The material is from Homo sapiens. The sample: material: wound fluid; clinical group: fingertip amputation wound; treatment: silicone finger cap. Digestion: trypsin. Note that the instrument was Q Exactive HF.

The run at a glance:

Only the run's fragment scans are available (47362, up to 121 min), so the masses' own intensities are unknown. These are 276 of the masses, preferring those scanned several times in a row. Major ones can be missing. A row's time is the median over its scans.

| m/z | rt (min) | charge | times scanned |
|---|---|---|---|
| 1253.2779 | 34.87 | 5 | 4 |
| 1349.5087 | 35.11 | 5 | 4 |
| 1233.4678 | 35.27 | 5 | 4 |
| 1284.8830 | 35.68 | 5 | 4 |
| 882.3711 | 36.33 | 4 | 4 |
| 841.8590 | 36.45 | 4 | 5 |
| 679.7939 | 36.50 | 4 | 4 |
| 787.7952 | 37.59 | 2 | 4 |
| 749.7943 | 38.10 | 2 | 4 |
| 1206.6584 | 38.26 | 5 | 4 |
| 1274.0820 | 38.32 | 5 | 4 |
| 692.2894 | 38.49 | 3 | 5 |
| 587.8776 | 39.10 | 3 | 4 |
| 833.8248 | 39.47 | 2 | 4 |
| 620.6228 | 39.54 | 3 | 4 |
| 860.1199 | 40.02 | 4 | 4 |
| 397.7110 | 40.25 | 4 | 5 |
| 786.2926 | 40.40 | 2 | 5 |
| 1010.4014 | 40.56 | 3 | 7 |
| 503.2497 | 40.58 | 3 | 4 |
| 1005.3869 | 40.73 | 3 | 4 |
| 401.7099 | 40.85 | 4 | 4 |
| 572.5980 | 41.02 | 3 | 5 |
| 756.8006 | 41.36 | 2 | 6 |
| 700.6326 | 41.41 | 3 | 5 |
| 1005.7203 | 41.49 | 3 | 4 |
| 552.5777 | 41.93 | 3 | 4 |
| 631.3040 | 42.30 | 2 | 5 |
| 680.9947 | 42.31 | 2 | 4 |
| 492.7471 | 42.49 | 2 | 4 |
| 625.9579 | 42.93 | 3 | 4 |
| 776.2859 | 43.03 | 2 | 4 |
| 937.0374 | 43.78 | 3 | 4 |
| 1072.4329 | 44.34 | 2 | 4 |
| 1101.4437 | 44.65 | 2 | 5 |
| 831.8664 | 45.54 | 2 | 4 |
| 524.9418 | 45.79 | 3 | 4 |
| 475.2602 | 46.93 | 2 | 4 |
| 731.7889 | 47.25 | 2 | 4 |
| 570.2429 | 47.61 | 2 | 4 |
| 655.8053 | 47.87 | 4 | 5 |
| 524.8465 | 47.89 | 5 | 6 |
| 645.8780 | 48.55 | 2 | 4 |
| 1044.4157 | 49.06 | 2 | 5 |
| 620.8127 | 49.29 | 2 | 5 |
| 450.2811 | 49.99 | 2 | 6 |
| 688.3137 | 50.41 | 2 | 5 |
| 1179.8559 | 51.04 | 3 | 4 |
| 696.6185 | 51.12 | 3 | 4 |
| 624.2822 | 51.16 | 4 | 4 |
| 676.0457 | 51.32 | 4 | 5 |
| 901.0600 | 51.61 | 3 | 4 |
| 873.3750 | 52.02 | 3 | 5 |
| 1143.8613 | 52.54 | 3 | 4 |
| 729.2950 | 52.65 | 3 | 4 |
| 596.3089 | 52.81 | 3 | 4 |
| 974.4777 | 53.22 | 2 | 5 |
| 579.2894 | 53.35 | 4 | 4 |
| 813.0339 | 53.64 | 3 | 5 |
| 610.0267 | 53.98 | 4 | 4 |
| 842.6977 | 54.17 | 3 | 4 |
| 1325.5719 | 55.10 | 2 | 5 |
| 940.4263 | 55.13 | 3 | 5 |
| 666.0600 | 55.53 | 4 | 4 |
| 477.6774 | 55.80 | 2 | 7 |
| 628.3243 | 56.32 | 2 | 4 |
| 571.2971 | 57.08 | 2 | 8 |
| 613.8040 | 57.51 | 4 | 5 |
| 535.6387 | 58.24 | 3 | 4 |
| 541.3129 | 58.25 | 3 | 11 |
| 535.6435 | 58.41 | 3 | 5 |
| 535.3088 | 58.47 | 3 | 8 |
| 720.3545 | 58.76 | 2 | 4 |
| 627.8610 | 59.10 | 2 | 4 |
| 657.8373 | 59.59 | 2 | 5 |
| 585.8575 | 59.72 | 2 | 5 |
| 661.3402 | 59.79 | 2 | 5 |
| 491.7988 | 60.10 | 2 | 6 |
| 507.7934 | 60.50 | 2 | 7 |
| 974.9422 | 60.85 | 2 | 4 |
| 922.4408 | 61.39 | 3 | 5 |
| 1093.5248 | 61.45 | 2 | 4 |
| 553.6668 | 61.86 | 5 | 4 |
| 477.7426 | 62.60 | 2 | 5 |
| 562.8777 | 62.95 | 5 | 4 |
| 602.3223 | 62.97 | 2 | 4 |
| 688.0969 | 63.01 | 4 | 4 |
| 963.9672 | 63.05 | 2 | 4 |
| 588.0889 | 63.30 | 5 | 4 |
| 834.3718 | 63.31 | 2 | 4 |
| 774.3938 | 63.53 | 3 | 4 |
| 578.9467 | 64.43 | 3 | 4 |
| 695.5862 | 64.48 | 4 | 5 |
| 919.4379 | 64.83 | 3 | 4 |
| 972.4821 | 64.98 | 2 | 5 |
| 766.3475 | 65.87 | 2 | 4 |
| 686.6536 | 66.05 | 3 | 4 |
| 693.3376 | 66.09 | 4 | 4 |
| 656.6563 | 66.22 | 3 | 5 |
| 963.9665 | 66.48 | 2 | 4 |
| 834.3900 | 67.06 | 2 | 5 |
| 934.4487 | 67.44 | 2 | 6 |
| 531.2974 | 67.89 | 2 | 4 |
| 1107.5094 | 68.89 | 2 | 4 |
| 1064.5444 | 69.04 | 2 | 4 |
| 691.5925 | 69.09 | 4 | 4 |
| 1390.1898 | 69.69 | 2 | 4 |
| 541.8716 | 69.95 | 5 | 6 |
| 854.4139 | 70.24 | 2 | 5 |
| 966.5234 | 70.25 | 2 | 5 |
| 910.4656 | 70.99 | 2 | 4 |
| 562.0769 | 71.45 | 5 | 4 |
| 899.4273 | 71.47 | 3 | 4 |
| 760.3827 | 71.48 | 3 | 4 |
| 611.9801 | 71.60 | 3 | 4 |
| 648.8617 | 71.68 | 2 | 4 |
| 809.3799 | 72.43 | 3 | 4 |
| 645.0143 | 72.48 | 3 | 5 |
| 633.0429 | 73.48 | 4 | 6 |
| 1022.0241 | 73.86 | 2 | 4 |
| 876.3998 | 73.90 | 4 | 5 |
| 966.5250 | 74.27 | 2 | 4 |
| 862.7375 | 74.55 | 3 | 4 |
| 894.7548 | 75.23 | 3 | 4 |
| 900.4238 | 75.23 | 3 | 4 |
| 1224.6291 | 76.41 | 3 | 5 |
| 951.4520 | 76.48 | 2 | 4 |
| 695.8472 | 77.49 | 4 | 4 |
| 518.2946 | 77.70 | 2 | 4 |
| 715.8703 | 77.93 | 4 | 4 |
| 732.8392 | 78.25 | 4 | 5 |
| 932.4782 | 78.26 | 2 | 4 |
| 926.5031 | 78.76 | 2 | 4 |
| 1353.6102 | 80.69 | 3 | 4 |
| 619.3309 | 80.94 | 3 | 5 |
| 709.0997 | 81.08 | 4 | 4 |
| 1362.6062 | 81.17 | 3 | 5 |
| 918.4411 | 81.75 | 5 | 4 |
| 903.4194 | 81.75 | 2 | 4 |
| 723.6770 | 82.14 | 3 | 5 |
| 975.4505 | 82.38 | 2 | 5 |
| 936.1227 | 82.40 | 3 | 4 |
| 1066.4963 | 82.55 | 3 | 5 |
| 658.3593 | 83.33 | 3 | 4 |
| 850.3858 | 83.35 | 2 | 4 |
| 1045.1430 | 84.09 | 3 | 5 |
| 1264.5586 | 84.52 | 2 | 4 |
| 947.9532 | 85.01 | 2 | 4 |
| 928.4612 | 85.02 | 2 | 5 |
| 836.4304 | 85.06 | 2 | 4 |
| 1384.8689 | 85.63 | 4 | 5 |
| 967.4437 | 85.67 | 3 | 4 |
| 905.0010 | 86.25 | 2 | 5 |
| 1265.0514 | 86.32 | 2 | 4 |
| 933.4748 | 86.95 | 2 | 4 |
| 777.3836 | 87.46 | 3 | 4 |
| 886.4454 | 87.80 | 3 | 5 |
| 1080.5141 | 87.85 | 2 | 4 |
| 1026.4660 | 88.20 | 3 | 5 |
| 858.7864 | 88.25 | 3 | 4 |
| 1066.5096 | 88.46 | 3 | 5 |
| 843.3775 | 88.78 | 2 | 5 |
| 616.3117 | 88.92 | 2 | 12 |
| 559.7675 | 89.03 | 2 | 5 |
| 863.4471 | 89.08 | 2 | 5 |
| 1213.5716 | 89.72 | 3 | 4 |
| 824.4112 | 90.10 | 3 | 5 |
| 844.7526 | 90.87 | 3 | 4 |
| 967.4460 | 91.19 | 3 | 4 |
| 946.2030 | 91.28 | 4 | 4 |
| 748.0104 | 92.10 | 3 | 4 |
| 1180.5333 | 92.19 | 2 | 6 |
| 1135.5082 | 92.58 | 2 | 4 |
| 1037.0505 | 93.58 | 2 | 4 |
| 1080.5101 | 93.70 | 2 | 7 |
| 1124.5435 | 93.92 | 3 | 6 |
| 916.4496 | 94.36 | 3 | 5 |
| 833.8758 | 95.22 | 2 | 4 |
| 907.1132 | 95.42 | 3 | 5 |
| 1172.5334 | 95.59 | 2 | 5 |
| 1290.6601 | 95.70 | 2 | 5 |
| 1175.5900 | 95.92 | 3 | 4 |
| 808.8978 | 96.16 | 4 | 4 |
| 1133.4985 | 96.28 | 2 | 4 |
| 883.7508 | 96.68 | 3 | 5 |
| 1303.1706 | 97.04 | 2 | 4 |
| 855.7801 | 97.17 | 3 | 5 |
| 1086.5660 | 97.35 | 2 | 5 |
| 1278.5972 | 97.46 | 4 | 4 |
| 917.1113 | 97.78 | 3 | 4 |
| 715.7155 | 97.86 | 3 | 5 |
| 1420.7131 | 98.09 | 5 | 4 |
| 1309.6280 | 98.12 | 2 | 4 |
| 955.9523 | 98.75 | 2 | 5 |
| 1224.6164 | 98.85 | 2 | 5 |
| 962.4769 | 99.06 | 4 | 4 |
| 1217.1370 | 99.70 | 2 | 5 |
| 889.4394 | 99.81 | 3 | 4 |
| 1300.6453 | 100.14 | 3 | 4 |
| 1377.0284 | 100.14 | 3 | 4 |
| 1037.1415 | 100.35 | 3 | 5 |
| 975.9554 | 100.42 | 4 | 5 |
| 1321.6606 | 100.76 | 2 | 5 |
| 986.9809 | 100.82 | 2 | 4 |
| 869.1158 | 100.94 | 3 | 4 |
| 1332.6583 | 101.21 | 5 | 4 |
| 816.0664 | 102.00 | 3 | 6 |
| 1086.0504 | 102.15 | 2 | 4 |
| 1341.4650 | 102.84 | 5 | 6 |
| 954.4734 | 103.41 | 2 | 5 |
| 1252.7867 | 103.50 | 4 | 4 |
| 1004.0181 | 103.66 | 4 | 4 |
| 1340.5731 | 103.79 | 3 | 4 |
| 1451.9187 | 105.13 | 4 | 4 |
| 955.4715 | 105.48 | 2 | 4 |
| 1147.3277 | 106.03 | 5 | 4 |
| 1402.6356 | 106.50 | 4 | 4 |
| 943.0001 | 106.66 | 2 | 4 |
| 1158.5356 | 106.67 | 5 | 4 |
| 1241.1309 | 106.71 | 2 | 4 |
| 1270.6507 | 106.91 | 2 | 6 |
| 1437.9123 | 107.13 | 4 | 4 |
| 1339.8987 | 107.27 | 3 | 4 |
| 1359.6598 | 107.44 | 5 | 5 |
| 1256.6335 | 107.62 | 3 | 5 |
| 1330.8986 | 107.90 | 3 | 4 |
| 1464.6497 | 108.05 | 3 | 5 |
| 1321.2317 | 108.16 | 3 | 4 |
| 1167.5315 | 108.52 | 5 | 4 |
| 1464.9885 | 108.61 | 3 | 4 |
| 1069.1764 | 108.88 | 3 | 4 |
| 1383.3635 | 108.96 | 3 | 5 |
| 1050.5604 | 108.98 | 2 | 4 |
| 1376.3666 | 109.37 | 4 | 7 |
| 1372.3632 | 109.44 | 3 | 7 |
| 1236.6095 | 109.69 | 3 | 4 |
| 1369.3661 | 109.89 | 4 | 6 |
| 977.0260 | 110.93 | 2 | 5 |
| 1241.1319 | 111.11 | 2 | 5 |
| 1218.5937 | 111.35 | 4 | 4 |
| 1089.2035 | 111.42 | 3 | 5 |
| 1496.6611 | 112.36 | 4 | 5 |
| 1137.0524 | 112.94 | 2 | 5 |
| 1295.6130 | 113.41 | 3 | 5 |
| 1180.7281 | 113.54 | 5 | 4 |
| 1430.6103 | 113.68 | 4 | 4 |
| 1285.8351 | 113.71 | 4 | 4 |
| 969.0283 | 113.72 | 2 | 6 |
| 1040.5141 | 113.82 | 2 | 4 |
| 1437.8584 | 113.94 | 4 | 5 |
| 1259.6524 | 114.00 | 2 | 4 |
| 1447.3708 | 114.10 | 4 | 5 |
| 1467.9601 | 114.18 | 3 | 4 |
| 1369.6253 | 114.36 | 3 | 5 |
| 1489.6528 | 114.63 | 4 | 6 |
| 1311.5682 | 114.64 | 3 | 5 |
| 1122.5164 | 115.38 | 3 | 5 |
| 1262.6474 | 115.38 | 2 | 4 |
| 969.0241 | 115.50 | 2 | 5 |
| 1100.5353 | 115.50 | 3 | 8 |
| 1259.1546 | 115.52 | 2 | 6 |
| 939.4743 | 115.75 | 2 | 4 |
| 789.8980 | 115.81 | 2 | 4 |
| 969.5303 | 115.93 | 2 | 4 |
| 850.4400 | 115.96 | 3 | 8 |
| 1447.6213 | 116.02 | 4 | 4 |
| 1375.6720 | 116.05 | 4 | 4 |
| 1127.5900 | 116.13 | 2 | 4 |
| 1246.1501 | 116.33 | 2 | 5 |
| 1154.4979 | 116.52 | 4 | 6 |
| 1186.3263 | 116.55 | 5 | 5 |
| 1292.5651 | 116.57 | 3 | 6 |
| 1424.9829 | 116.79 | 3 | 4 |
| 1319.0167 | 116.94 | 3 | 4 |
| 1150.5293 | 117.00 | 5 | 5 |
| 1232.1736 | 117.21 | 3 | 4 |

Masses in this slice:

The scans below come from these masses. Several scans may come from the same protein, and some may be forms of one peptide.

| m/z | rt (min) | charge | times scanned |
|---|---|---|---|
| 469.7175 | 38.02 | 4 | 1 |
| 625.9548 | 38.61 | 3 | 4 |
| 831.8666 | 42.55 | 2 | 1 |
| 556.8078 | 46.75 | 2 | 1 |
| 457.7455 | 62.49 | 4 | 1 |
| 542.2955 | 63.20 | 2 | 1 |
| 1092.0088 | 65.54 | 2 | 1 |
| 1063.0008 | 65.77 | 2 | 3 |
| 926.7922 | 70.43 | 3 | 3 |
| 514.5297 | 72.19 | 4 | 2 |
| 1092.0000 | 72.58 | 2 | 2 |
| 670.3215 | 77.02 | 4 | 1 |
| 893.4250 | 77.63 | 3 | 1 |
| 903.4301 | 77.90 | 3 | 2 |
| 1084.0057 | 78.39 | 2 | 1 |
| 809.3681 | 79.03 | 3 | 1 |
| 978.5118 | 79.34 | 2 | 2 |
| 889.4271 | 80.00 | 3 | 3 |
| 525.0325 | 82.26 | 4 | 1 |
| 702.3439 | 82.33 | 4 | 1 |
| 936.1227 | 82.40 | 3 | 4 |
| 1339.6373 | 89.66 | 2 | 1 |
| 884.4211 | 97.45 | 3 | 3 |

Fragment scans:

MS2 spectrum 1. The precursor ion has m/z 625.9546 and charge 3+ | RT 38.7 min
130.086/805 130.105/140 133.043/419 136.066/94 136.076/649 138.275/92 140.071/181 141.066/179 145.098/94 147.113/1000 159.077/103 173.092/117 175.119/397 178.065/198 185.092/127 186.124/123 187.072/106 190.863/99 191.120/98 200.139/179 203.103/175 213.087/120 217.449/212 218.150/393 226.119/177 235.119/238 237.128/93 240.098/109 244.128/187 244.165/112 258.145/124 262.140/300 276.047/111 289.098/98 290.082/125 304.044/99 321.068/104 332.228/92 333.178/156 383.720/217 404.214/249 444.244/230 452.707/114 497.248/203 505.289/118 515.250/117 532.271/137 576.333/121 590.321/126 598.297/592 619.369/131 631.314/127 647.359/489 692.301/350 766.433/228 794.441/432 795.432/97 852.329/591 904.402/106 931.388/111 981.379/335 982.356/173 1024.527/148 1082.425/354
Fragment matches: {"y1-NH3+": 130.086, "immonium C(cam)": 133.043, "immonium Y": 136.076, "y1+": 147.113, "internal AD-CO": 159.077, "internal AD": 187.072, "y2-H2O+": 244.128, "y2+": 262.140, "internal C[+57.0215]Q": 289.098, "internal EC[+57.0215]": 290.082, "internal C[+57.0215]C[+57.0215]": 321.068, "y3+": 333.178, "y4+": 404.214, "b3+": 505.289, "y5-NH3+": 515.250, "y5+": 532.271, "b4+": 576.333, "a5+": 619.369, "b5+": 647.359, "y6+": 692.301, "a6+": 766.433, "b6+": 794.441, "y7+": 852.329, "y8+": 981.379, "b8+": 1024.527, "y9+": 1082.425}
Peptide: RYK[+57.0215]AAFTEC[+57.0215]C[+57.0215]QAADK, 50% / [+57.0215]-RYKAAFTEC[+57.0215]C[+57.0215]QAADK, 20%
The peaks do not settle the modification site.
Protein: Albumin (ALB, P02768), if the peptide is right

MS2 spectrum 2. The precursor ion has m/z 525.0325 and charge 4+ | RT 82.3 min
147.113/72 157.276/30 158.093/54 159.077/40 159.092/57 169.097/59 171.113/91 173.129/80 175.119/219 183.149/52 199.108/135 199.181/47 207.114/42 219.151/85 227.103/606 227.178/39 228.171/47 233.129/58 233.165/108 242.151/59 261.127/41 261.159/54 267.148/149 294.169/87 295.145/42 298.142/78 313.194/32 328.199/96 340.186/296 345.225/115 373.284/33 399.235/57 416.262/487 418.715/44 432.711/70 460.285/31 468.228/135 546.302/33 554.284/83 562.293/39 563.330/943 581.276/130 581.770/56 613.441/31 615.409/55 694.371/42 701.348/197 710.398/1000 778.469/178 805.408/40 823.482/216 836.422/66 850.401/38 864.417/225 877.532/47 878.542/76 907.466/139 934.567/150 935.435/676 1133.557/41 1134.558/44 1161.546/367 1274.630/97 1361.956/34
Fragment matches: {"y1-NH3+": 158.093, "internal AP": 169.097, "y1+": 175.119, "internal PE-CO": 199.108, "internal PE": 227.103, "internal LF-CO": 233.165, "internal AK[+42.0106]": 242.151, "internal LF": 261.159, "internal FF-CO": 267.148, "b2+": 294.169, "internal FF": 295.145, "internal APE": 298.142, "y2-NH3+": 328.199, "internal PEL": 340.186, "y2+": 345.225, "y3-NH3+": 399.235, "y3+": 416.262, "b6++": 432.711, "b7++": 468.228, "y4-NH3+": 546.302, "b4+": 554.284, "y4+": 563.330, "b9++": 581.276, "b5+": 701.348, "y5+": 710.398, "y6+": 823.482, "a6+": 836.422, "b6+": 864.417, "a9+": 1133.557, "a9+ isotope": 1134.558, "b9+": 1161.546, "b10+": 1274.630}
Peptide: RHPYFYAPELLFFAK[+42.0106]R, 90%
Protein: Albumin (ALB, P02768)

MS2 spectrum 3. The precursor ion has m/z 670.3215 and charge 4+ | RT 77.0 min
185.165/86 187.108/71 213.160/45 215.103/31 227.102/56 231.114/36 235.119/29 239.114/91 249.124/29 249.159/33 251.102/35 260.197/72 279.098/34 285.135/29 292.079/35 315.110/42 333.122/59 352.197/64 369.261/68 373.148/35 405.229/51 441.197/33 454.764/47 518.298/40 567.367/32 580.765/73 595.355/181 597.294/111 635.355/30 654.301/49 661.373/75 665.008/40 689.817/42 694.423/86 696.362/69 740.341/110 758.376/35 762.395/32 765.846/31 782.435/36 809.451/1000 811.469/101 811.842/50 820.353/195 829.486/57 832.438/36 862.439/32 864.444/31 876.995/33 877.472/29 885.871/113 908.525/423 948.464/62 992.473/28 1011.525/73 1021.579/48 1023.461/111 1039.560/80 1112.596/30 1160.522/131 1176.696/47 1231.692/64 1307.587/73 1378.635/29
Fragment matches: {"a2+": 185.165, "internal VD-CO": 187.108, "b2+": 213.160, "internal VD": 215.103, "internal PE": 227.102, "internal VM": 231.114, "y2+": 260.197, "internal FH": 285.135, "internal MC[+57.0215]": 292.079, "internal C[+57.0215]TA-H2O": 315.110, "internal C[+57.0215]TA": 333.122, "b3+": 369.261, "b7++": 405.229, "internal PEVD": 441.197, "b8++": 454.764, "y4-H2O+": 518.298, "y9++": 580.765, "b5+": 595.355, "y10++": 654.301, "y11++": 689.817, "b6+": 694.423, "y12++": 740.341, "b7+": 809.451, "y13-NH3++": 811.842, "y13++": 820.353, "y14++": 885.871, "b8+": 908.525, "y8+": 1023.461, "b9+": 1039.560, "y9+": 1160.522, "y10+": 1307.587, "y11+": 1378.635}
Peptide: LVRPEVDVMC[+57.0215]TAFHDNEET[+27.9949]FLK, 85%
Protein: Albumin (ALB, P02768)

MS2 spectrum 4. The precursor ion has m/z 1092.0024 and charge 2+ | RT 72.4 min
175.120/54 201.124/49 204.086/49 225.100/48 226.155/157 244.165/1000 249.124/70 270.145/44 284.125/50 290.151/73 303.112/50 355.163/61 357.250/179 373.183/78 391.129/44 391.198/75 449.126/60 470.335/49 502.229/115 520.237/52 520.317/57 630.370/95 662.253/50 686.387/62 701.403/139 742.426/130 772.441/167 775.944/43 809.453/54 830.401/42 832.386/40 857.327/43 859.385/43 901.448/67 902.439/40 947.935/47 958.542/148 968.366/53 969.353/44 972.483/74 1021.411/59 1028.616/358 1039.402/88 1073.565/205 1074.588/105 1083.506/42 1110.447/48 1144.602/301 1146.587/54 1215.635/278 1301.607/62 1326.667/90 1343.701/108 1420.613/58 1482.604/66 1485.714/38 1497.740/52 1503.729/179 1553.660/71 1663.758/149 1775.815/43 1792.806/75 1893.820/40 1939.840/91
Fragment matches: {"y2-H2O+": 226.155, "y2+": 244.165, "internal FT": 249.124, "b3+": 290.151, "internal AAC[+57.0215]": 303.112, "y3+": 357.250, "b4-H2O+": 373.183, "internal TEC[+57.0215]": 391.129, "b4+": 391.198, "internal C[+57.0215]C[+57.0215]Q": 449.126, "y4+": 470.335, "b5-H2O+": 502.229, "b5+": 520.237, "y5+": 630.370, "b6-H2O+": 662.253, "y6+": 701.403, "y7+": 772.441, "y14++": 832.386, "b15++": 857.327, "y8+": 958.542, "b8+": 968.366, "b9+": 1039.402, "y9+": 1073.565, "p-NH3++": 1083.506, "b10+": 1110.447, "y10+": 1144.602, "y11+": 1215.635, "y12-NH3+": 1326.667, "y12+": 1343.701, "b13+": 1482.604, "y13-H2O+": 1485.714, "y13+": 1503.729, "b14+": 1553.660, "y14+": 1663.758, "y15+": 1792.806, "b17+": 1939.840}
Peptide: AAFTEC[+57.0215]C[+57.0215]QAADK[+58.0055]AAC[+57.0215]LLPK, 75%
Protein: Albumin (ALB, P02768), if the peptide is right

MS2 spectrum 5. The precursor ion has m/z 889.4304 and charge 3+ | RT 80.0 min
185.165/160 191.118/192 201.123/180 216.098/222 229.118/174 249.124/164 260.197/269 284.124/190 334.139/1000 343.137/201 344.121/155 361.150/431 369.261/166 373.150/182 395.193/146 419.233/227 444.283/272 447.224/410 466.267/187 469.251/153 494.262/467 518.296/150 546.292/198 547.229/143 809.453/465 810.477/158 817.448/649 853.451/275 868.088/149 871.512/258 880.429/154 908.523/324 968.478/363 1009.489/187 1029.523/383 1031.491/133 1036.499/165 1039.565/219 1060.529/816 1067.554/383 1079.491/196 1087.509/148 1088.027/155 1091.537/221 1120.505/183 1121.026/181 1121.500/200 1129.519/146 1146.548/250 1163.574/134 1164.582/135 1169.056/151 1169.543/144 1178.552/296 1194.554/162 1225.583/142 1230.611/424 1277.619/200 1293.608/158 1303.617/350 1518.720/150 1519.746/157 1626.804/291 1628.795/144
Fragment matches: {"a2+": 185.165, "y2+": 260.197, "b3+": 369.261, "b7+": 809.453, "p-CH4SO+++": 868.088, "b8+": 908.523, "b19-H2O++": 1121.500}
Peptide: LVRPEVDVM[+15.9949]C[+57.0215]TAFHDNEETFLK, 25% / LVRPEVDVMC[+57.0215]TAFH[+15.9949]DNEETFLK, 10%
The peaks do not settle the modification site.
Protein: Albumin (ALB, P02768), if the peptide is right

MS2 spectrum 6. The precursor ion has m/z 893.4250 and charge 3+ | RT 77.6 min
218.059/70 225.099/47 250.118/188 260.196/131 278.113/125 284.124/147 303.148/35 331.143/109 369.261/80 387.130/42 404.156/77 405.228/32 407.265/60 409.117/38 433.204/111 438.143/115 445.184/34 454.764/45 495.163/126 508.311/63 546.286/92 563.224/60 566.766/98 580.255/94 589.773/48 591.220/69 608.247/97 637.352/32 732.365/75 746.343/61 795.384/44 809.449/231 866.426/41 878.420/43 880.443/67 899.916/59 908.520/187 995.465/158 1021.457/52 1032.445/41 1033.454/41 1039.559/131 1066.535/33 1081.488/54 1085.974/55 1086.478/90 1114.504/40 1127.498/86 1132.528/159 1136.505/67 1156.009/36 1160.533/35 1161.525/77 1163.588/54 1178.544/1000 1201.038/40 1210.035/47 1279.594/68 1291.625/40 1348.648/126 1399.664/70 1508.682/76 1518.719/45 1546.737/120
The same neutral mass as scan 3, at another charge. A modification may sit on another residue here, which would move the fragments between the two sites. Recurring here: that scan's b3+, b7+, b7++, b8+, b8++, b9+ and y2+.
Fragment matches: {"y2+": 260.196, "b3+": 369.261, "b7++": 405.228, "y3+": 407.265, "b8++": 454.764, "y4+": 508.311, "y9++": 566.766, "y5+": 637.352, "b7+": 809.449, "y7+": 880.443, "b15++": 899.916, "b8+": 908.520, "y8+": 995.465, "b17++": 1021.457, "y17-H2O++": 1033.454, "b9+": 1039.559, "b18++": 1085.974, "b18++ isotope": 1086.478, "y9-H2O+": 1114.504, "b19-H2O++": 1127.498, "y9+": 1132.528, "b19++": 1136.505, "b20-H2O++": 1201.038, "b20++": 1210.035, "y10+": 1279.594, "b12+": 1399.664, "b13+": 1546.737}
Peptide: LVRPEVDVMC[+57.0215]T[+27.9949]AFHDNEETFLK, 85%
Protein: Albumin (ALB, P02768)

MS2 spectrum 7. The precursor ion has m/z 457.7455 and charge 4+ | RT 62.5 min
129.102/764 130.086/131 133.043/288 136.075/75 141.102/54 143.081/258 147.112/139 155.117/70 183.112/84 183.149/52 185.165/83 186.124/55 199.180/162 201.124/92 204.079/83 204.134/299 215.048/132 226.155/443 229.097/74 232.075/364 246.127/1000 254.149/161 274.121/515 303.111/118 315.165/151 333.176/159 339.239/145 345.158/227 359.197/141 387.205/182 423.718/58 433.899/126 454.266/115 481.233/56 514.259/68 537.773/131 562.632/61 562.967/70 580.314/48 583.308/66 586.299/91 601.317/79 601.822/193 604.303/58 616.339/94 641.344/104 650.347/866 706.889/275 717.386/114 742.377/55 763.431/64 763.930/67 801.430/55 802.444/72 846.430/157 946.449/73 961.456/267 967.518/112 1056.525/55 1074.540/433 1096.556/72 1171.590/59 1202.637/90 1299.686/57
Fragment matches: {"y1-H2O+": 129.102, "y1-NH3+": 130.086, "immonium C(cam)": 133.043, "b2+": 143.081, "y1+": 147.112, "y2-H2O+": 186.124, "internal AC[+57.0215]-CO": 204.079, "y2+": 204.134, "internal PK": 226.155, "internal AC[+57.0215]": 232.075, "internal C[+57.0215]L-CO": 246.127, "internal C[+57.0215]L": 274.121, "b3+": 303.111, "y3-H2O+": 315.165, "y3+": 333.176, "internal LPK": 339.239, "internal AC[+57.0215]L": 345.158, "y6++": 359.197, "internal C[+57.0215]LL": 387.205, "y7++": 423.718, "y11+++": 433.899, "internal PKLD": 454.266, "y8++": 481.233, "internal DELR": 514.259, "y9++": 537.773, "y14+++": 562.632, "y14+++ isotope": 562.967, "internal PKLDE": 583.308, "y10++": 601.822, "y5+": 604.303, "y11-H2O++": 641.344, "y11++": 650.347, "y12++": 706.889, "y6+": 717.386, "y13++": 763.431, "y13++ isotope": 763.930, "y7+": 846.430, "y8+": 961.456, "y9-H2O+": 1056.525, "y9+": 1074.540, "y10+": 1202.637, "y11+": 1299.686}
Peptide: AAC[+57.0215]LLPKLDELRDEGK, 99%
Protein: Albumin (ALB, P02768)

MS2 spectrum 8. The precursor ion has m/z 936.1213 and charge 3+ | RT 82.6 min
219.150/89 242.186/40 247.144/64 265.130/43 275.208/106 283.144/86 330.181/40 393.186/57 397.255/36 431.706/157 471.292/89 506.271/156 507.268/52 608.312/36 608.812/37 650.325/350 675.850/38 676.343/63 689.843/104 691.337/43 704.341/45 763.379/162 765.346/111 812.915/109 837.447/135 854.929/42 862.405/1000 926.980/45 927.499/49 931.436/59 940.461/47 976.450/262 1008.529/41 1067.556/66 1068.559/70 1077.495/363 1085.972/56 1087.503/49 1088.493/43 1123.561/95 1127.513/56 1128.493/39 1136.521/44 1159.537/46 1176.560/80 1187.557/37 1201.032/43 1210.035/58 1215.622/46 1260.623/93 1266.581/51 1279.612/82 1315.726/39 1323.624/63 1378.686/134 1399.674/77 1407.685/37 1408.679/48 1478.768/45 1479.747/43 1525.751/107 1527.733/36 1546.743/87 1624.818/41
Against scan 6, this peptide measures about 128.09 Da heavier. Shared peaks include scan 6's b12+, b13+, b18++ and b20++. Shifted by that mass: that scan's y7+ to 1008.529 (y8+ here), y8+ to 1123.561 (y9+ here), y9+ to 1260.623 (y10+ here), y10+ to 1407.685 (y11+ here).
Fragment matches: {"y2+": 275.208, "b3+": 397.255, "b12-H2O++": 691.337, "y11++": 704.341, "b7+": 837.447, "y16-H2O++": 976.450, "y8+": 1008.529, "b9+": 1067.556, "b9+ isotope": 1068.559, "b18++": 1085.972, "y9+": 1123.561, "b19-H2O++": 1127.513, "b20-H2O++": 1201.032, "b20++": 1210.035, "y10+": 1260.623, "b21++": 1266.581, "b12+": 1399.674, "y11+": 1407.685, "y11+ isotope": 1408.679, "b13+": 1546.743}
Peptide: [+27.9949]-LVRPEVDVMC[+57.0215]TAFHDNEETFLKK, 70%
Protein: Albumin (ALB, P02768), if the peptide is right

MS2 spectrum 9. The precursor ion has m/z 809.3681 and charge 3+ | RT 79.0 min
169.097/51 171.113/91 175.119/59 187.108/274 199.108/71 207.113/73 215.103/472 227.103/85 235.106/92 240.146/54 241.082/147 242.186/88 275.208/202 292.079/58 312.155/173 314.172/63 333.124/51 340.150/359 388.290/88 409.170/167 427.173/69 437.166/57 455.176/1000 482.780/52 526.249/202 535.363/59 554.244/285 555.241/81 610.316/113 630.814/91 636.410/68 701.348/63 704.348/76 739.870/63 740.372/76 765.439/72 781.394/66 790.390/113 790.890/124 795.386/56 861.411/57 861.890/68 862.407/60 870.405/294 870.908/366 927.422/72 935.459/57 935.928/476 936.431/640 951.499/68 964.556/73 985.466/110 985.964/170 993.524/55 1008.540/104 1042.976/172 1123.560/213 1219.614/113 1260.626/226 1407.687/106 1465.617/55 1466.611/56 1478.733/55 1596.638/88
Fragment matches: {"a2+": 215.103, "y2+": 275.208, "a3+": 314.172, "internal C[+57.0215]TA": 333.124, "y3+": 388.290, "y4+": 535.363, "y10++": 630.814, "y5+": 636.410, "y11++": 704.348, "y12++": 739.870, "y12++ isotope": 740.372, "y6+": 765.439, "y13-H2O++": 781.394, "y13++": 790.390, "y13++ isotope": 790.890, "y14-H2O++": 861.411, "y14-NH3++": 861.890, "y14++": 870.405, "y14++ isotope": 870.908, "y15-NH3++": 927.422, "y15++": 935.928, "y15++ isotope": 936.431, "y16++": 985.466, "y16++ isotope": 985.964, "y8+": 1008.540, "y17++": 1042.976, "y9+": 1123.560, "y10+": 1260.626, "y11+": 1407.687, "y12+": 1478.733}
Peptide: P[+15.9949]EVDVMC[+57.0215]TAFHDNEETFLKK, 75% / PEVDVM[+15.9949]C[+57.0215]TAFHDNEETFLKK, 20%
The peaks do not settle the modification site.
Protein: Albumin (ALB, P02768)

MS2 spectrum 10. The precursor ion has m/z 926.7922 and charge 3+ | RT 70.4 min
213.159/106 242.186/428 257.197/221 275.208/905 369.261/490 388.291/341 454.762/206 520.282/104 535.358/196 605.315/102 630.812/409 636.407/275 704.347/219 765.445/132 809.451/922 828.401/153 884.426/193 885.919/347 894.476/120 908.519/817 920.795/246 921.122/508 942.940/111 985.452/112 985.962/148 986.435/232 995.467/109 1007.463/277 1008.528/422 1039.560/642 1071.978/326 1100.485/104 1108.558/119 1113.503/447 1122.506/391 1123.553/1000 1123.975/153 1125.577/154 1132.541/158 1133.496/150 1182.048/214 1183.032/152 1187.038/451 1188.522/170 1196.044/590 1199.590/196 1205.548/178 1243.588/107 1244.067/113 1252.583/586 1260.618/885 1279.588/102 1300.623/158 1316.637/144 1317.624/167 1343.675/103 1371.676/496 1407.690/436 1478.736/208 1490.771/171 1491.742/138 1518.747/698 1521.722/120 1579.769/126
Compared with scan 3, this peptide measures about 100.10 Da heavier. The peaks in common include scan 3's b2+, b3+, b7+, b8+, b8++ and b9+. Shifted by that mass, divided by the ion's charge: that scan's y8+ to 1123.553 (y9+ here), y9+ to 1260.618 (y10+ here), y9++ to 630.812 (y10++ here), y10+ to 1407.690 (y11+ here), y10++ to 704.347 (y11++ here).
Fragment matches: {"b2+": 213.159, "internal LK": 242.186, "y2-H2O+": 257.197, "y2+": 275.208, "b3+": 369.261, "y3+": 388.291, "b8++": 454.762, "b9++": 520.282, "y4+": 535.358, "y10++": 630.812, "y5+": 636.407, "y11++": 704.347, "y6+": 765.445, "b7+": 809.451, "b14++": 828.401, "b15++": 885.919, "b8+": 908.519, "p-H2O+++": 920.795, "p-NH3+++": 921.122, "b16++": 942.940, "y16++": 985.452, "y16++ isotope": 985.962, "b17++": 1007.463, "y8+": 1008.528, "b9+": 1039.560, "b18++": 1071.978, "b19-H2O++": 1113.503, "b19++": 1122.506, "y9+": 1123.553, "b20-H2O++": 1187.038, "b20++": 1196.044, "b10+": 1199.590, "y20++": 1205.548, "y10-NH3+": 1243.588, "b21-NH3++": 1244.067, "b21++": 1252.583, "y10+": 1260.618, "b11+": 1300.623, "b22++": 1316.637, "a12+": 1343.675, "b12+": 1371.676, "y11+": 1407.690, "y12+": 1478.736, "b13+": 1518.747, "y13+": 1579.769}
Peptide: LVRPEVDVMC[+57.0215]TAFHDNEETFLKK, 99%
Protein: Albumin (ALB, P02768)

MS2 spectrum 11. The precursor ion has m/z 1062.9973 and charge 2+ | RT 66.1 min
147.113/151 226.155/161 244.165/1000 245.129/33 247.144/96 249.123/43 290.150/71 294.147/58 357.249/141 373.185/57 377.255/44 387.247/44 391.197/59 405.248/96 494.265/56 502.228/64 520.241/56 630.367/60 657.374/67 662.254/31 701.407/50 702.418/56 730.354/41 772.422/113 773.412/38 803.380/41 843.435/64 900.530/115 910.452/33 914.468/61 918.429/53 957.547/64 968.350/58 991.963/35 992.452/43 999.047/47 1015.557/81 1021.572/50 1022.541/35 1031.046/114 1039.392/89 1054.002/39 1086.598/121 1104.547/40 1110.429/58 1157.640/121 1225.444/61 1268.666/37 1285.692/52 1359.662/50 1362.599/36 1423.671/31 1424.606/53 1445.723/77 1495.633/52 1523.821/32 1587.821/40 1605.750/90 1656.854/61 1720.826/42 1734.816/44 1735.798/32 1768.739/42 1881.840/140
Fragment matches: {"y1+": 147.113, "y2-H2O+": 226.155, "y2+": 244.165, "internal FT": 249.123, "b3+": 290.150, "y3+": 357.249, "b4-H2O+": 373.185, "b4+": 391.197, "b5-H2O+": 502.228, "b5+": 520.241, "y5+": 630.367, "b6-H2O+": 662.254, "y6+": 701.407, "y14++": 803.380, "y8+": 900.530, "y16++": 918.429, "b8+": 968.350, "y17++": 991.963, "y9+": 1015.557, "b9+": 1039.392, "p-H2O++": 1054.002, "y10+": 1086.598, "b10+": 1110.429, "y11+": 1157.640, "b11+": 1225.444, "y12-NH3+": 1268.666, "y12+": 1285.692, "b13+": 1424.606, "y13+": 1445.723, "b14+": 1495.633, "y14+": 1605.750, "y15+": 1734.816, "b16+": 1768.739, "b17+": 1881.840}
Peptide: AAFTEC[+57.0215]C[+57.0215]QAADKAAC[+57.0215]LLPK, 99%
Protein: Albumin (ALB, P02768)

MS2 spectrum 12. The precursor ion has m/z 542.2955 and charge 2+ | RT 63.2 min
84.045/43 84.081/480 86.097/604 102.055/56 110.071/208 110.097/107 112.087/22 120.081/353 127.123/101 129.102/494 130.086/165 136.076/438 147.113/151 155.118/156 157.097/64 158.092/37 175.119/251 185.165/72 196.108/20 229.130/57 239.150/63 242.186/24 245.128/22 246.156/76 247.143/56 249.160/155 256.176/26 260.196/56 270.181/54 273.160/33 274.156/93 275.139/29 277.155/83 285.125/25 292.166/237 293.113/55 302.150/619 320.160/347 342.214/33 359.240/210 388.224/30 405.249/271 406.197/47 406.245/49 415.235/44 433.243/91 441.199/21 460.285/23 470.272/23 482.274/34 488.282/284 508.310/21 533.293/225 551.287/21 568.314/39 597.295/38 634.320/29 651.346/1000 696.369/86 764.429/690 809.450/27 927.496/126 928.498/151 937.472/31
Fragment matches: {"immonium E-H2O": 84.045, "immonium K-NH3": 84.081, "immonium L/I": 86.097, "immonium E": 102.055, "immonium R-NH3": 112.087, "a1+": 129.102, "immonium Y": 136.076, "b1+": 157.097, "y1-NH3+": 158.092, "y1+": 175.119, "y2-NH3+": 229.130, "y2+": 246.156, "internal YL-CO": 249.160, "internal YL": 277.155, "a2+": 292.166, "internal YE": 293.113, "b2-H2O+": 302.150, "b2+": 320.160, "y3-NH3+": 342.214, "y3+": 359.240, "a3+": 405.249, "internal LYE": 406.197, "b3-H2O+": 415.235, "b3+": 433.243, "y4-H2O+": 470.272, "y4+": 488.282, "p-H2O++": 533.293, "y5-NH3+": 634.320, "y5+": 651.346, "y6+": 764.429, "y7+": 927.496}
Peptide: [+27.9949]-KYLYEIAR, 60% / K[+27.9949]YLYEIAR, 30%
The peaks do not settle the modification site.
Protein: Albumin (ALB, P02768)

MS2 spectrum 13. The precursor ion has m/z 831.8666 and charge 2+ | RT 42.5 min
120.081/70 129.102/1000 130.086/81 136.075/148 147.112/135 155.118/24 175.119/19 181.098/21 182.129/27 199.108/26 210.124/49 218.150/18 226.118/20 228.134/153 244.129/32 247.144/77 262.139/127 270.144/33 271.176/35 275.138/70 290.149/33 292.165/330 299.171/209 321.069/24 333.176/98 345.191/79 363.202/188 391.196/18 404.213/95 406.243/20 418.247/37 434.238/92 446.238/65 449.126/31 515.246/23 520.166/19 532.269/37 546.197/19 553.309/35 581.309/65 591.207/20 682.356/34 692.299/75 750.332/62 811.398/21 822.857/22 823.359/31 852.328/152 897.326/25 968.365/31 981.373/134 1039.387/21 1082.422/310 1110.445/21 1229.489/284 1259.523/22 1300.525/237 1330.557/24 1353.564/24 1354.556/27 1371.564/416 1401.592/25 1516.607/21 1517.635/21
Fragment matches: {"immonium F": 120.081, "y1-H2O+": 129.102, "y1-NH3+": 130.086, "immonium Y": 136.075, "y1+": 147.112, "y2-H2O+": 244.129, "y2+": 262.139, "internal KAA": 271.176, "b2-NH3+": 275.138, "internal AAF": 290.149, "b2+": 292.165, "internal C[+57.0215]C[+57.0215]": 321.069, "y3+": 333.176, "b3-H2O+": 345.191, "b3+": 363.202, "internal AAFT": 391.196, "y4+": 404.213, "a4+": 406.243, "internal KAAF": 418.247, "b4+": 434.238, "internal C[+57.0215]C[+57.0215]Q": 449.126, "y5-NH3+": 515.246, "internal C[+57.0215]C[+57.0215]QA": 520.166, "y5+": 532.269, "a5+": 553.309, "b5+": 581.309, "b6+": 682.356, "y6+": 692.299, "y13++": 750.332, "b7+": 811.398, "p-H2O++": 822.857, "p-NH3++": 823.359, "y7+": 852.328, "y8+": 981.373, "y9+": 1082.422, "y10+": 1229.489, "b10+": 1259.523, "y11+": 1300.525, "b11+": 1330.557, "y12-H2O+": 1353.564, "y12-H2O+ isotope": 1354.556, "y12+": 1371.564, "b12+": 1401.592, "b13+": 1516.607}
Peptide: YKAAFTEC[+57.0215]C[+57.0215]QAADK, 99%
Protein: Albumin (ALB, P02768)

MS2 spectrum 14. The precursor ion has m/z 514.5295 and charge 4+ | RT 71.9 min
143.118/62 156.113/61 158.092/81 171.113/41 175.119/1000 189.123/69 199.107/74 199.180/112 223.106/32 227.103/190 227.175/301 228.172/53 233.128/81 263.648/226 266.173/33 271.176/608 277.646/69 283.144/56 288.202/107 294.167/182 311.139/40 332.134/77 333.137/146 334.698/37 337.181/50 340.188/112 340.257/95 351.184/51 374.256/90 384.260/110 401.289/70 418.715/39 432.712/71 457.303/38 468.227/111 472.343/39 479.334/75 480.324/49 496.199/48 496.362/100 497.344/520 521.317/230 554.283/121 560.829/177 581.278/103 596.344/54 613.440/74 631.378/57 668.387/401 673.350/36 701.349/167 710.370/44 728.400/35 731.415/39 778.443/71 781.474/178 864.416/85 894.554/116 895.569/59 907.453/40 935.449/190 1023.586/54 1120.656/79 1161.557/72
Against scan 2, the neutral mass is about 42.01 Da lighter. Shared peaks include that scan's b4+, b5+, b6+, b6++, b7++, b9+, b9++ and y1+. Moved by the same mass: that scan's y3+ to 374.256, y4+ to 521.317, y5+ to 668.387, y6+ to 781.474.
Fragment matches: {"y1-NH3+": 158.092, "y1+": 175.119, "internal PE-CO": 199.107, "internal LL-CO": 199.180, "internal PE": 227.103, "internal LL": 227.175, "a2+": 266.173, "b4++": 277.646, "internal YF-CO": 283.144, "b2+": 294.167, "internal YF": 311.139, "y5++": 334.698, "internal PEL": 340.188, "b5++": 351.184, "y3+": 374.256, "b6++": 432.712, "b7++": 468.227, "y4+": 521.317, "b4+": 554.283, "y9++": 560.829, "b9++": 581.278, "y10++": 596.344, "y5+": 668.387, "b5+": 701.349, "y6+": 781.474, "b6+": 864.416, "y7+": 894.554, "a7+": 907.453, "b7+": 935.449, "y8+": 1023.586, "y9+": 1120.656, "b9+": 1161.557}
Peptide: RHPYFYAPELLFFAKR, 99%
Protein: Albumin (ALB, P02768)

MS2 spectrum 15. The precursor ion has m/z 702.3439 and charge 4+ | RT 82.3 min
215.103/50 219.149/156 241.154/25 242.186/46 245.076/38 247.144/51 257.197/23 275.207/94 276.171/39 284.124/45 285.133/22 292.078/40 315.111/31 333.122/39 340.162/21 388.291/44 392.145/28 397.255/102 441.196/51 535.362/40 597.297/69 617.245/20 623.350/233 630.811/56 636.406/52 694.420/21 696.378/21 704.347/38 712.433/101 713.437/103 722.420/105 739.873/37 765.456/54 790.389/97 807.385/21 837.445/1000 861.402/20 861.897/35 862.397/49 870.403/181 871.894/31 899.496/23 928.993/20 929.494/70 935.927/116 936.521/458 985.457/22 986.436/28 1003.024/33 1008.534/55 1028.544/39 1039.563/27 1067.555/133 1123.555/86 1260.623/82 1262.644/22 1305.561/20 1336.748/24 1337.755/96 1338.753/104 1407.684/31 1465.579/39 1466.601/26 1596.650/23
Against scan 10, this peptide measures about 27.99 Da heavier. Recurring here: that scan's y6+, y8+, y9+, y10+, y10++, y11+, y11++ and y16++. Shifted by that mass: scan 10's b2+ to 241.154, b3+ to 397.255, b7+ to 837.445, b8+ to 936.521, b9+ to 1067.555.
Fragment matches: {"internal VD": 215.103, "b2+": 241.154, "internal LK": 242.186, "y2-H2O+": 257.197, "y2+": 275.207, "internal FH": 285.133, "internal MC[+57.0215]": 292.078, "internal C[+57.0215]TA-H2O": 315.111, "internal C[+57.0215]TA": 333.122, "y3+": 388.291, "b3+": 397.255, "internal PEVD": 441.196, "y4+": 535.362, "b5+": 623.350, "y10++": 630.811, "y5+": 636.406, "a6+": 694.420, "y11++": 704.347, "b6+": 722.420, "y12++": 739.873, "y6+": 765.456, "y13++": 790.389, "b7+": 837.445, "y14-H2O++": 861.402, "y14-NH3++": 861.897, "y14-NH3++ isotope": 862.397, "y14++": 870.403, "y15++": 935.927, "b8+": 936.521, "y16++": 985.457, "y8+": 1008.534, "a9+": 1039.563, "b9+": 1067.555, "y9+": 1123.555, "y10+": 1260.623, "y11+": 1407.684}
Peptide: [+27.9949]-LVRPEVDVMC[+57.0215]TAFHDNEETFLKK, 85%
Protein: Albumin (ALB, P02768)

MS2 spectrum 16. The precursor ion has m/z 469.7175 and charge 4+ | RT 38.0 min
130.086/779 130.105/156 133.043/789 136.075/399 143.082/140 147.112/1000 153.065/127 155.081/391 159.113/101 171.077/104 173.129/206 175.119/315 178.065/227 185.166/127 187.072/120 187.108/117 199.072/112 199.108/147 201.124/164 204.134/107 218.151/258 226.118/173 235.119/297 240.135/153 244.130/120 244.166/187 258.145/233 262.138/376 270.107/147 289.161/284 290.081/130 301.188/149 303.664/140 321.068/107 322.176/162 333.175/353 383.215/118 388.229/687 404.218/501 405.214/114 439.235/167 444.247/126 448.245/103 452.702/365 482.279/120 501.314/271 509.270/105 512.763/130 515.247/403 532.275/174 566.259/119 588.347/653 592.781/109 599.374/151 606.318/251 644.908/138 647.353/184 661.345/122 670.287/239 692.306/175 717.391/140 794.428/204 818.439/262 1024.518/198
Fragment matches: {"y1-NH3+": 130.086, "immonium C(cam)": 133.043, "immonium Y": 136.075, "y1+": 147.112, "y2-H2O+": 244.130, "y2+": 262.138, "y3+": 333.175, "y4+": 404.218, "b7-H2O++": 439.235, "b7++": 448.245, "b8++": 512.763, "y5-NH3+": 515.247, "y5+": 532.275, "b9++": 592.781, "b5+": 647.353, "y6+": 692.306, "b6+": 794.428, "b8+": 1024.518}
Peptide: RYK[+57.0215]AAFTEC[+57.0215]C[+57.0215]QAADK, 50% / [+57.0215]-RYKAAFTEC[+57.0215]C[+57.0215]QAADK, 20%
The peaks do not settle the modification site.
Protein: Albumin (ALB, P02768), if the peptide is right

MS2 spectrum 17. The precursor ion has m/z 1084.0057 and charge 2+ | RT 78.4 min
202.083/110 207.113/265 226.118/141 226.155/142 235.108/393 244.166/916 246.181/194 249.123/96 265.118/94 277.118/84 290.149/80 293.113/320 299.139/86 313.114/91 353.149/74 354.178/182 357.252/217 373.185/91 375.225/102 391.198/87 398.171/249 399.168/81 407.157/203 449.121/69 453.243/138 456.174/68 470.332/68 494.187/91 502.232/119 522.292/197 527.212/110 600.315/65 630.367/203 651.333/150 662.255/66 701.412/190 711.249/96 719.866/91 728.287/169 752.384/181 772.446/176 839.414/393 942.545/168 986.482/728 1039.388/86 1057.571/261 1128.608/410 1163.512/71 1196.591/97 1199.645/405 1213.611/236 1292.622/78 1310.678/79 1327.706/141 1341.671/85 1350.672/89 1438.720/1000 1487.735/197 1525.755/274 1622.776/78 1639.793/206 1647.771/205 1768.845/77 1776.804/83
Against scan 11, this peptide measures about 42.02 Da heavier. The peaks in common include scan 11's b3+, b4+, b9+, y2+, y3+, y5+ and y6+. Shifted by that mass: scan 11's y8+ to 942.545, y9+ to 1057.571, y10+ to 1128.608, y11+ to 1199.645, y12+ to 1327.706.
Fragment matches: {"y2-H2O+": 226.155, "y2+": 244.166, "b3+": 290.149, "y3+": 357.252, "b4-H2O+": 373.185, "b4+": 391.198, "y4+": 470.332, "b5-H2O+": 502.232, "y5+": 630.367, "b6-H2O+": 662.255, "y6+": 701.412, "y7+": 772.446, "y8+": 942.545, "b9+": 1039.388, "y9+": 1057.571, "y10+": 1128.608, "y11+": 1199.645, "y12-NH3+": 1310.678, "y12+": 1327.706, "y13+": 1487.735, "y14+": 1647.771, "y15+": 1776.804}
Peptide: AAFTEC[+57.0215]C[+57.0215]QAADK[+42.0106]AAC[+57.0215]LLPK, 90%
Protein: Albumin (ALB, P02768)

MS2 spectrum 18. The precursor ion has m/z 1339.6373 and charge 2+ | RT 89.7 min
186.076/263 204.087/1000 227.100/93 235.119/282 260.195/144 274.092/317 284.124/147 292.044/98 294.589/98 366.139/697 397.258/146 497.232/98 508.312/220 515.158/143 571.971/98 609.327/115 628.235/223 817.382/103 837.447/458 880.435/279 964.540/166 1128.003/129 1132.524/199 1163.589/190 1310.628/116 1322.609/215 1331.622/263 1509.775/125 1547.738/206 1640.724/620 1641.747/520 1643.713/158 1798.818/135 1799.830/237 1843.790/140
Fragment matches: {"y2+": 260.195, "b3+": 397.258, "y4+": 508.312, "b7+": 837.447, "y7+": 880.435, "b19-NH3++": 1128.003, "y9+": 1132.524, "b11-H2O+": 1310.628, "b15+": 1798.818, "b15+ isotope": 1799.830}
Peptide: [+27.9949]-LVRPEVDVMC[+57.0215]TAFHDNEETFLK, 35%
Protein: Albumin (ALB, P02768), if the peptide is right

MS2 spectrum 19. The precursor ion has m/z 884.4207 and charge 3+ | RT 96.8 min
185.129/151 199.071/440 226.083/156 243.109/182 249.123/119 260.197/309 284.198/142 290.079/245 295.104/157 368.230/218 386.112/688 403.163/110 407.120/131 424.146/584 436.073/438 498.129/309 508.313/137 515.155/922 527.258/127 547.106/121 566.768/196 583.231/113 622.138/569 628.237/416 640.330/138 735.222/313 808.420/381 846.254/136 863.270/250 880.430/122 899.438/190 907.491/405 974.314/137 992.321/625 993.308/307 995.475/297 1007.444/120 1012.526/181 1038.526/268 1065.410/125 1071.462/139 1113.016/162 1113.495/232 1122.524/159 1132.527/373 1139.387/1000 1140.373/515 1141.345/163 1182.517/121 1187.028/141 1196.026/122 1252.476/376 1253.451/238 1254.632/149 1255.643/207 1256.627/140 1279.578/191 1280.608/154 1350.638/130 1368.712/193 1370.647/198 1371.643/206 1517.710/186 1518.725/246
Fragment matches: {"y2+": 260.197, "y4+": 508.313, "y9++": 566.768, "y7+": 880.430, "y8+": 995.475, "y9+": 1132.527, "y10+": 1279.578, "y11+": 1350.638}
Peptide: LVR[+0.9840]PEVDVMC[+57.0215]TAFHDNEETFLK, 35%
Protein: Albumin (ALB, P02768), if the peptide is right

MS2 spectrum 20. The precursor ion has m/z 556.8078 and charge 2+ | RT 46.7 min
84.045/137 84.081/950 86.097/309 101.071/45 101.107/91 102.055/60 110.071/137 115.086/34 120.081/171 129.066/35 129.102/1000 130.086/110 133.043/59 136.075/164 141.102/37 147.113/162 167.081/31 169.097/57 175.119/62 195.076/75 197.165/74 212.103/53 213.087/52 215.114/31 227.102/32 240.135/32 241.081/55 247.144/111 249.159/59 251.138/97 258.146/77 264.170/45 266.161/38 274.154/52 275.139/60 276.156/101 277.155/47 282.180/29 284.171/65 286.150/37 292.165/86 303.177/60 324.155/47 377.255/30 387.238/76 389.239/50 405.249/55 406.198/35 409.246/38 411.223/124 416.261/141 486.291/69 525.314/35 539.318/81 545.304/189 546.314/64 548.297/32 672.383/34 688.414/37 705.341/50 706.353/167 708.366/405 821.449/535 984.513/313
Fragment matches: none
Peptide: none found

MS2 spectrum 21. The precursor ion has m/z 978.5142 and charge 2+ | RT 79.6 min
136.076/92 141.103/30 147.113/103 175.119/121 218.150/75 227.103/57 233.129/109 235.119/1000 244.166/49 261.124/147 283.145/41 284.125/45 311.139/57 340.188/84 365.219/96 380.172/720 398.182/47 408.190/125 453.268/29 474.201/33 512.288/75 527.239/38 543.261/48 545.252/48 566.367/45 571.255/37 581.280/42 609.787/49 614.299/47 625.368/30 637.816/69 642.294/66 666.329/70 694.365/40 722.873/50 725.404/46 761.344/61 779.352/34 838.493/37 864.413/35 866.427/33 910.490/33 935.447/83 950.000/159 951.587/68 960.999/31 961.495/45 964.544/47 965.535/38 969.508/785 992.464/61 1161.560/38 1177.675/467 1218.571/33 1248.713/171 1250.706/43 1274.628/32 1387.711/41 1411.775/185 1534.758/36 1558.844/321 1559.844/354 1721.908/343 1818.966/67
Fragment matches: {"immonium Y": 136.076, "y1+": 175.119, "internal PE": 227.103, "internal PY-CO": 233.129, "b2+": 235.119, "internal PY": 261.124, "internal YF-CO": 283.145, "internal YF": 311.139, "internal PEL": 340.188, "b3-H2O+": 380.172, "b3+": 398.182, "internal PYF": 408.190, "internal PELL": 453.268, "internal YFY": 474.201, "b4-H2O+": 527.239, "b4+": 545.252, "internal PYFY": 571.255, "internal PYFYA": 642.294, "y5+": 725.404, "b6-H2O+": 761.344, "b6+": 779.352, "y6+": 838.493, "y7+": 951.587, "p-H2O++": 969.508, "y9+": 1177.675, "y10+": 1248.713, "y11+": 1411.775, "y12+": 1558.844, "y12+ isotope": 1559.844, "y13+": 1721.908, "y14+": 1818.966}
Peptide: HPYFYAPELLFFAK[+57.0215]R, 70%
Protein: Albumin (ALB, P02768), if the peptide is right

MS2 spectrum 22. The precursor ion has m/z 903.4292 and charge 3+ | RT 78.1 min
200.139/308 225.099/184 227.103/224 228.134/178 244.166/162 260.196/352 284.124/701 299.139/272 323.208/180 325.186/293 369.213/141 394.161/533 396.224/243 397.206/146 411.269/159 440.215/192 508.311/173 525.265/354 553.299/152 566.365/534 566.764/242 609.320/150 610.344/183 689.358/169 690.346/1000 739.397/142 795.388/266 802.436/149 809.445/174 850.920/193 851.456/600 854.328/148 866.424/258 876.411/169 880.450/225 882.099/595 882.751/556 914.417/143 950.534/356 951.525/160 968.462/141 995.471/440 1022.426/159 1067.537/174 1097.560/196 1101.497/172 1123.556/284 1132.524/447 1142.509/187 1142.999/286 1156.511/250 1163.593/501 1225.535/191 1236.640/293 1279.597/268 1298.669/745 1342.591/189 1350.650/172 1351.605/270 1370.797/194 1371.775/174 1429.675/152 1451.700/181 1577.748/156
Compared with scan 6, the neutral mass is about 30.01 Da heavier. The peaks in common include scan 6's y2+, y4+, y7+, y8+, y9+, y9++ and y10+. Shifted by that mass: that scan's b12+ to 1429.675.
Fragment matches: {"y2+": 260.196, "b3+": 411.269, "y4+": 508.311, "y9++": 566.764, "b7+": 851.456, "y7+": 880.450, "p-CH4SO+++": 882.099, "b8+": 950.534, "y8+": 995.471, "b9+": 1097.560, "y9+": 1132.524, "b19-H2O++": 1142.509, "b19-NH3++": 1142.999, "y10+": 1279.597, "y11+": 1350.650, "b12+": 1429.675, "y12+": 1451.700}
Peptide: [+42.0106]-LVRPEVDVM[+15.9949]C[+57.0215]TAFHDNEETFLK, 70%
Protein: Albumin (ALB, P02768), if the peptide is right

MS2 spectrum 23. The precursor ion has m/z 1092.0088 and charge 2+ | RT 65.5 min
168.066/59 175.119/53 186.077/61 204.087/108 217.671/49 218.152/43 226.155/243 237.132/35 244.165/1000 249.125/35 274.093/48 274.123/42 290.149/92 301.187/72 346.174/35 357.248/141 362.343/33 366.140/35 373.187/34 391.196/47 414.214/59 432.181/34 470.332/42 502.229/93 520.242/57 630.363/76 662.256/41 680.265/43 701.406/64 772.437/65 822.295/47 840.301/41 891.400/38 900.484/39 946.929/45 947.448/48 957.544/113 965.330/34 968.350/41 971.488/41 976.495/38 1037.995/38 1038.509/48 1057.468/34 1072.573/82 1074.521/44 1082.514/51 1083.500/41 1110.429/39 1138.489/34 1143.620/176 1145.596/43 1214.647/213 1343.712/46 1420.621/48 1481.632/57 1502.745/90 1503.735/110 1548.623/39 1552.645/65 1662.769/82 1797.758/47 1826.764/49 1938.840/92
Fragment matches: {"y2-H2O+": 226.155, "y2+": 244.165, "internal FT": 249.125, "internal C[+57.0215]L": 274.123, "b3+": 290.149, "y3+": 357.248, "b4-H2O+": 373.187, "b4+": 391.196, "y4+": 470.332, "b5-H2O+": 502.229, "b5+": 520.242, "y5+": 630.363, "b6-H2O+": 662.256, "b6+": 680.265, "y6+": 701.406, "y7+": 772.437, "b7-H2O+": 822.295, "b7+": 840.301, "b8+": 968.350, "p-NH3++": 1083.500, "b10+": 1110.429, "y12+": 1343.712, "y13+": 1503.735, "b16+": 1826.764}
Peptide: AAFTEC[+57.0215]C[+57.0215]QAADK[+58.0055]AAC[+57.0215]LLPK, 40%
Protein: Albumin (ALB, P02768), if the peptide is right

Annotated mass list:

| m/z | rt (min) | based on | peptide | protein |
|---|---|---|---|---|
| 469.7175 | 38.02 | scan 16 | RYK[+57.0215]AAFTEC[+57.0215]C[+57.0215]QAADK (only a guess) | ALB, if the peptide is right |
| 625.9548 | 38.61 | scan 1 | RYK[+57.0215]AAFTEC[+57.0215]C[+57.0215]QAADK (uncertain) | ALB, if the peptide is right |
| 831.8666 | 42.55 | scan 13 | YKAAFTEC[+57.0215]C[+57.0215]QAADK | ALB |
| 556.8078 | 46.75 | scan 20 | unlabelled | - |
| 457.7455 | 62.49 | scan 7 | AAC[+57.0215]LLPKLDELRDEGK | ALB |
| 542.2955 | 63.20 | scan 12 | [+27.9949]-KYLYEIAR (site uncertain) | ALB |
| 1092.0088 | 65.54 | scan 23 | AAFTEC[+57.0215]C[+57.0215]QAADK[+58.0055]AAC[+57.0215]LLPK (only a guess) | ALB, if the peptide is right |
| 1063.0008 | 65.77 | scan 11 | AAFTEC[+57.0215]C[+57.0215]QAADKAAC[+57.0215]LLPK | ALB |
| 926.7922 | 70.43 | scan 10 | LVRPEVDVMC[+57.0215]TAFHDNEETFLKK | ALB |
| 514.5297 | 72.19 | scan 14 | RHPYFYAPELLFFAKR | ALB |
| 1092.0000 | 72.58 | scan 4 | AAFTEC[+57.0215]C[+57.0215]QAADK[+58.0055]AAC[+57.0215]LLPK (uncertain) | ALB, if the peptide is right |
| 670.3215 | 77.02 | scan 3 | LVRPEVDVMC[+57.0215]TAFHDNEET[+27.9949]FLK | ALB |
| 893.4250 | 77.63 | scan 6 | LVRPEVDVMC[+57.0215]T[+27.9949]AFHDNEETFLK | ALB |
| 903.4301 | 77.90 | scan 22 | [+42.0106]-LVRPEVDVM[+15.9949]C[+57.0215]TAFHDNEETFLK (uncertain) | ALB, if the peptide is right |
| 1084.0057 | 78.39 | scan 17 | AAFTEC[+57.0215]C[+57.0215]QAADK[+42.0106]AAC[+57.0215]LLPK | ALB |
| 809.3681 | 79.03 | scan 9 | P[+15.9949]EVDVMC[+57.0215]TAFHDNEETFLKK (site uncertain) | ALB |
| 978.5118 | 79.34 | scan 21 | HPYFYAPELLFFAK[+57.0215]R (uncertain) | ALB, if the peptide is right |
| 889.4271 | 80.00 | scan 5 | LVRPEVDVM[+15.9949]C[+57.0215]TAFHDNEETFLK (only a guess) | ALB, if the peptide is right |
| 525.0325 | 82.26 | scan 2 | RHPYFYAPELLFFAK[+42.0106]R | ALB |
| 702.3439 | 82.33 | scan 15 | [+27.9949]-LVRPEVDVMC[+57.0215]TAFHDNEETFLKK | ALB |
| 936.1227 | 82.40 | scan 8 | [+27.9949]-LVRPEVDVMC[+57.0215]TAFHDNEETFLKK (uncertain) | ALB, if the peptide is right |
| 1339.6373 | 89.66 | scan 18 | [+27.9949]-LVRPEVDVMC[+57.0215]TAFHDNEETFLK (only a guess) | ALB, if the peptide is right |
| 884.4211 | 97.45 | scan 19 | LVR[+0.9840]PEVDVMC[+57.0215]TAFHDNEETFLK (only a guess) | ALB, if the peptide is right |

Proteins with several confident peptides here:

- Scans 2, 3, 6, 7, 9, 10, 11, 12, 13, 14, 15 and 17: 8 peptides of Albumin (ALB, P02768). These scans cover residues 139-214 of its 609 residues. Scans 1, 4, 5, 8, 16, 18, 19, 21, 22 and 23 may belong here too.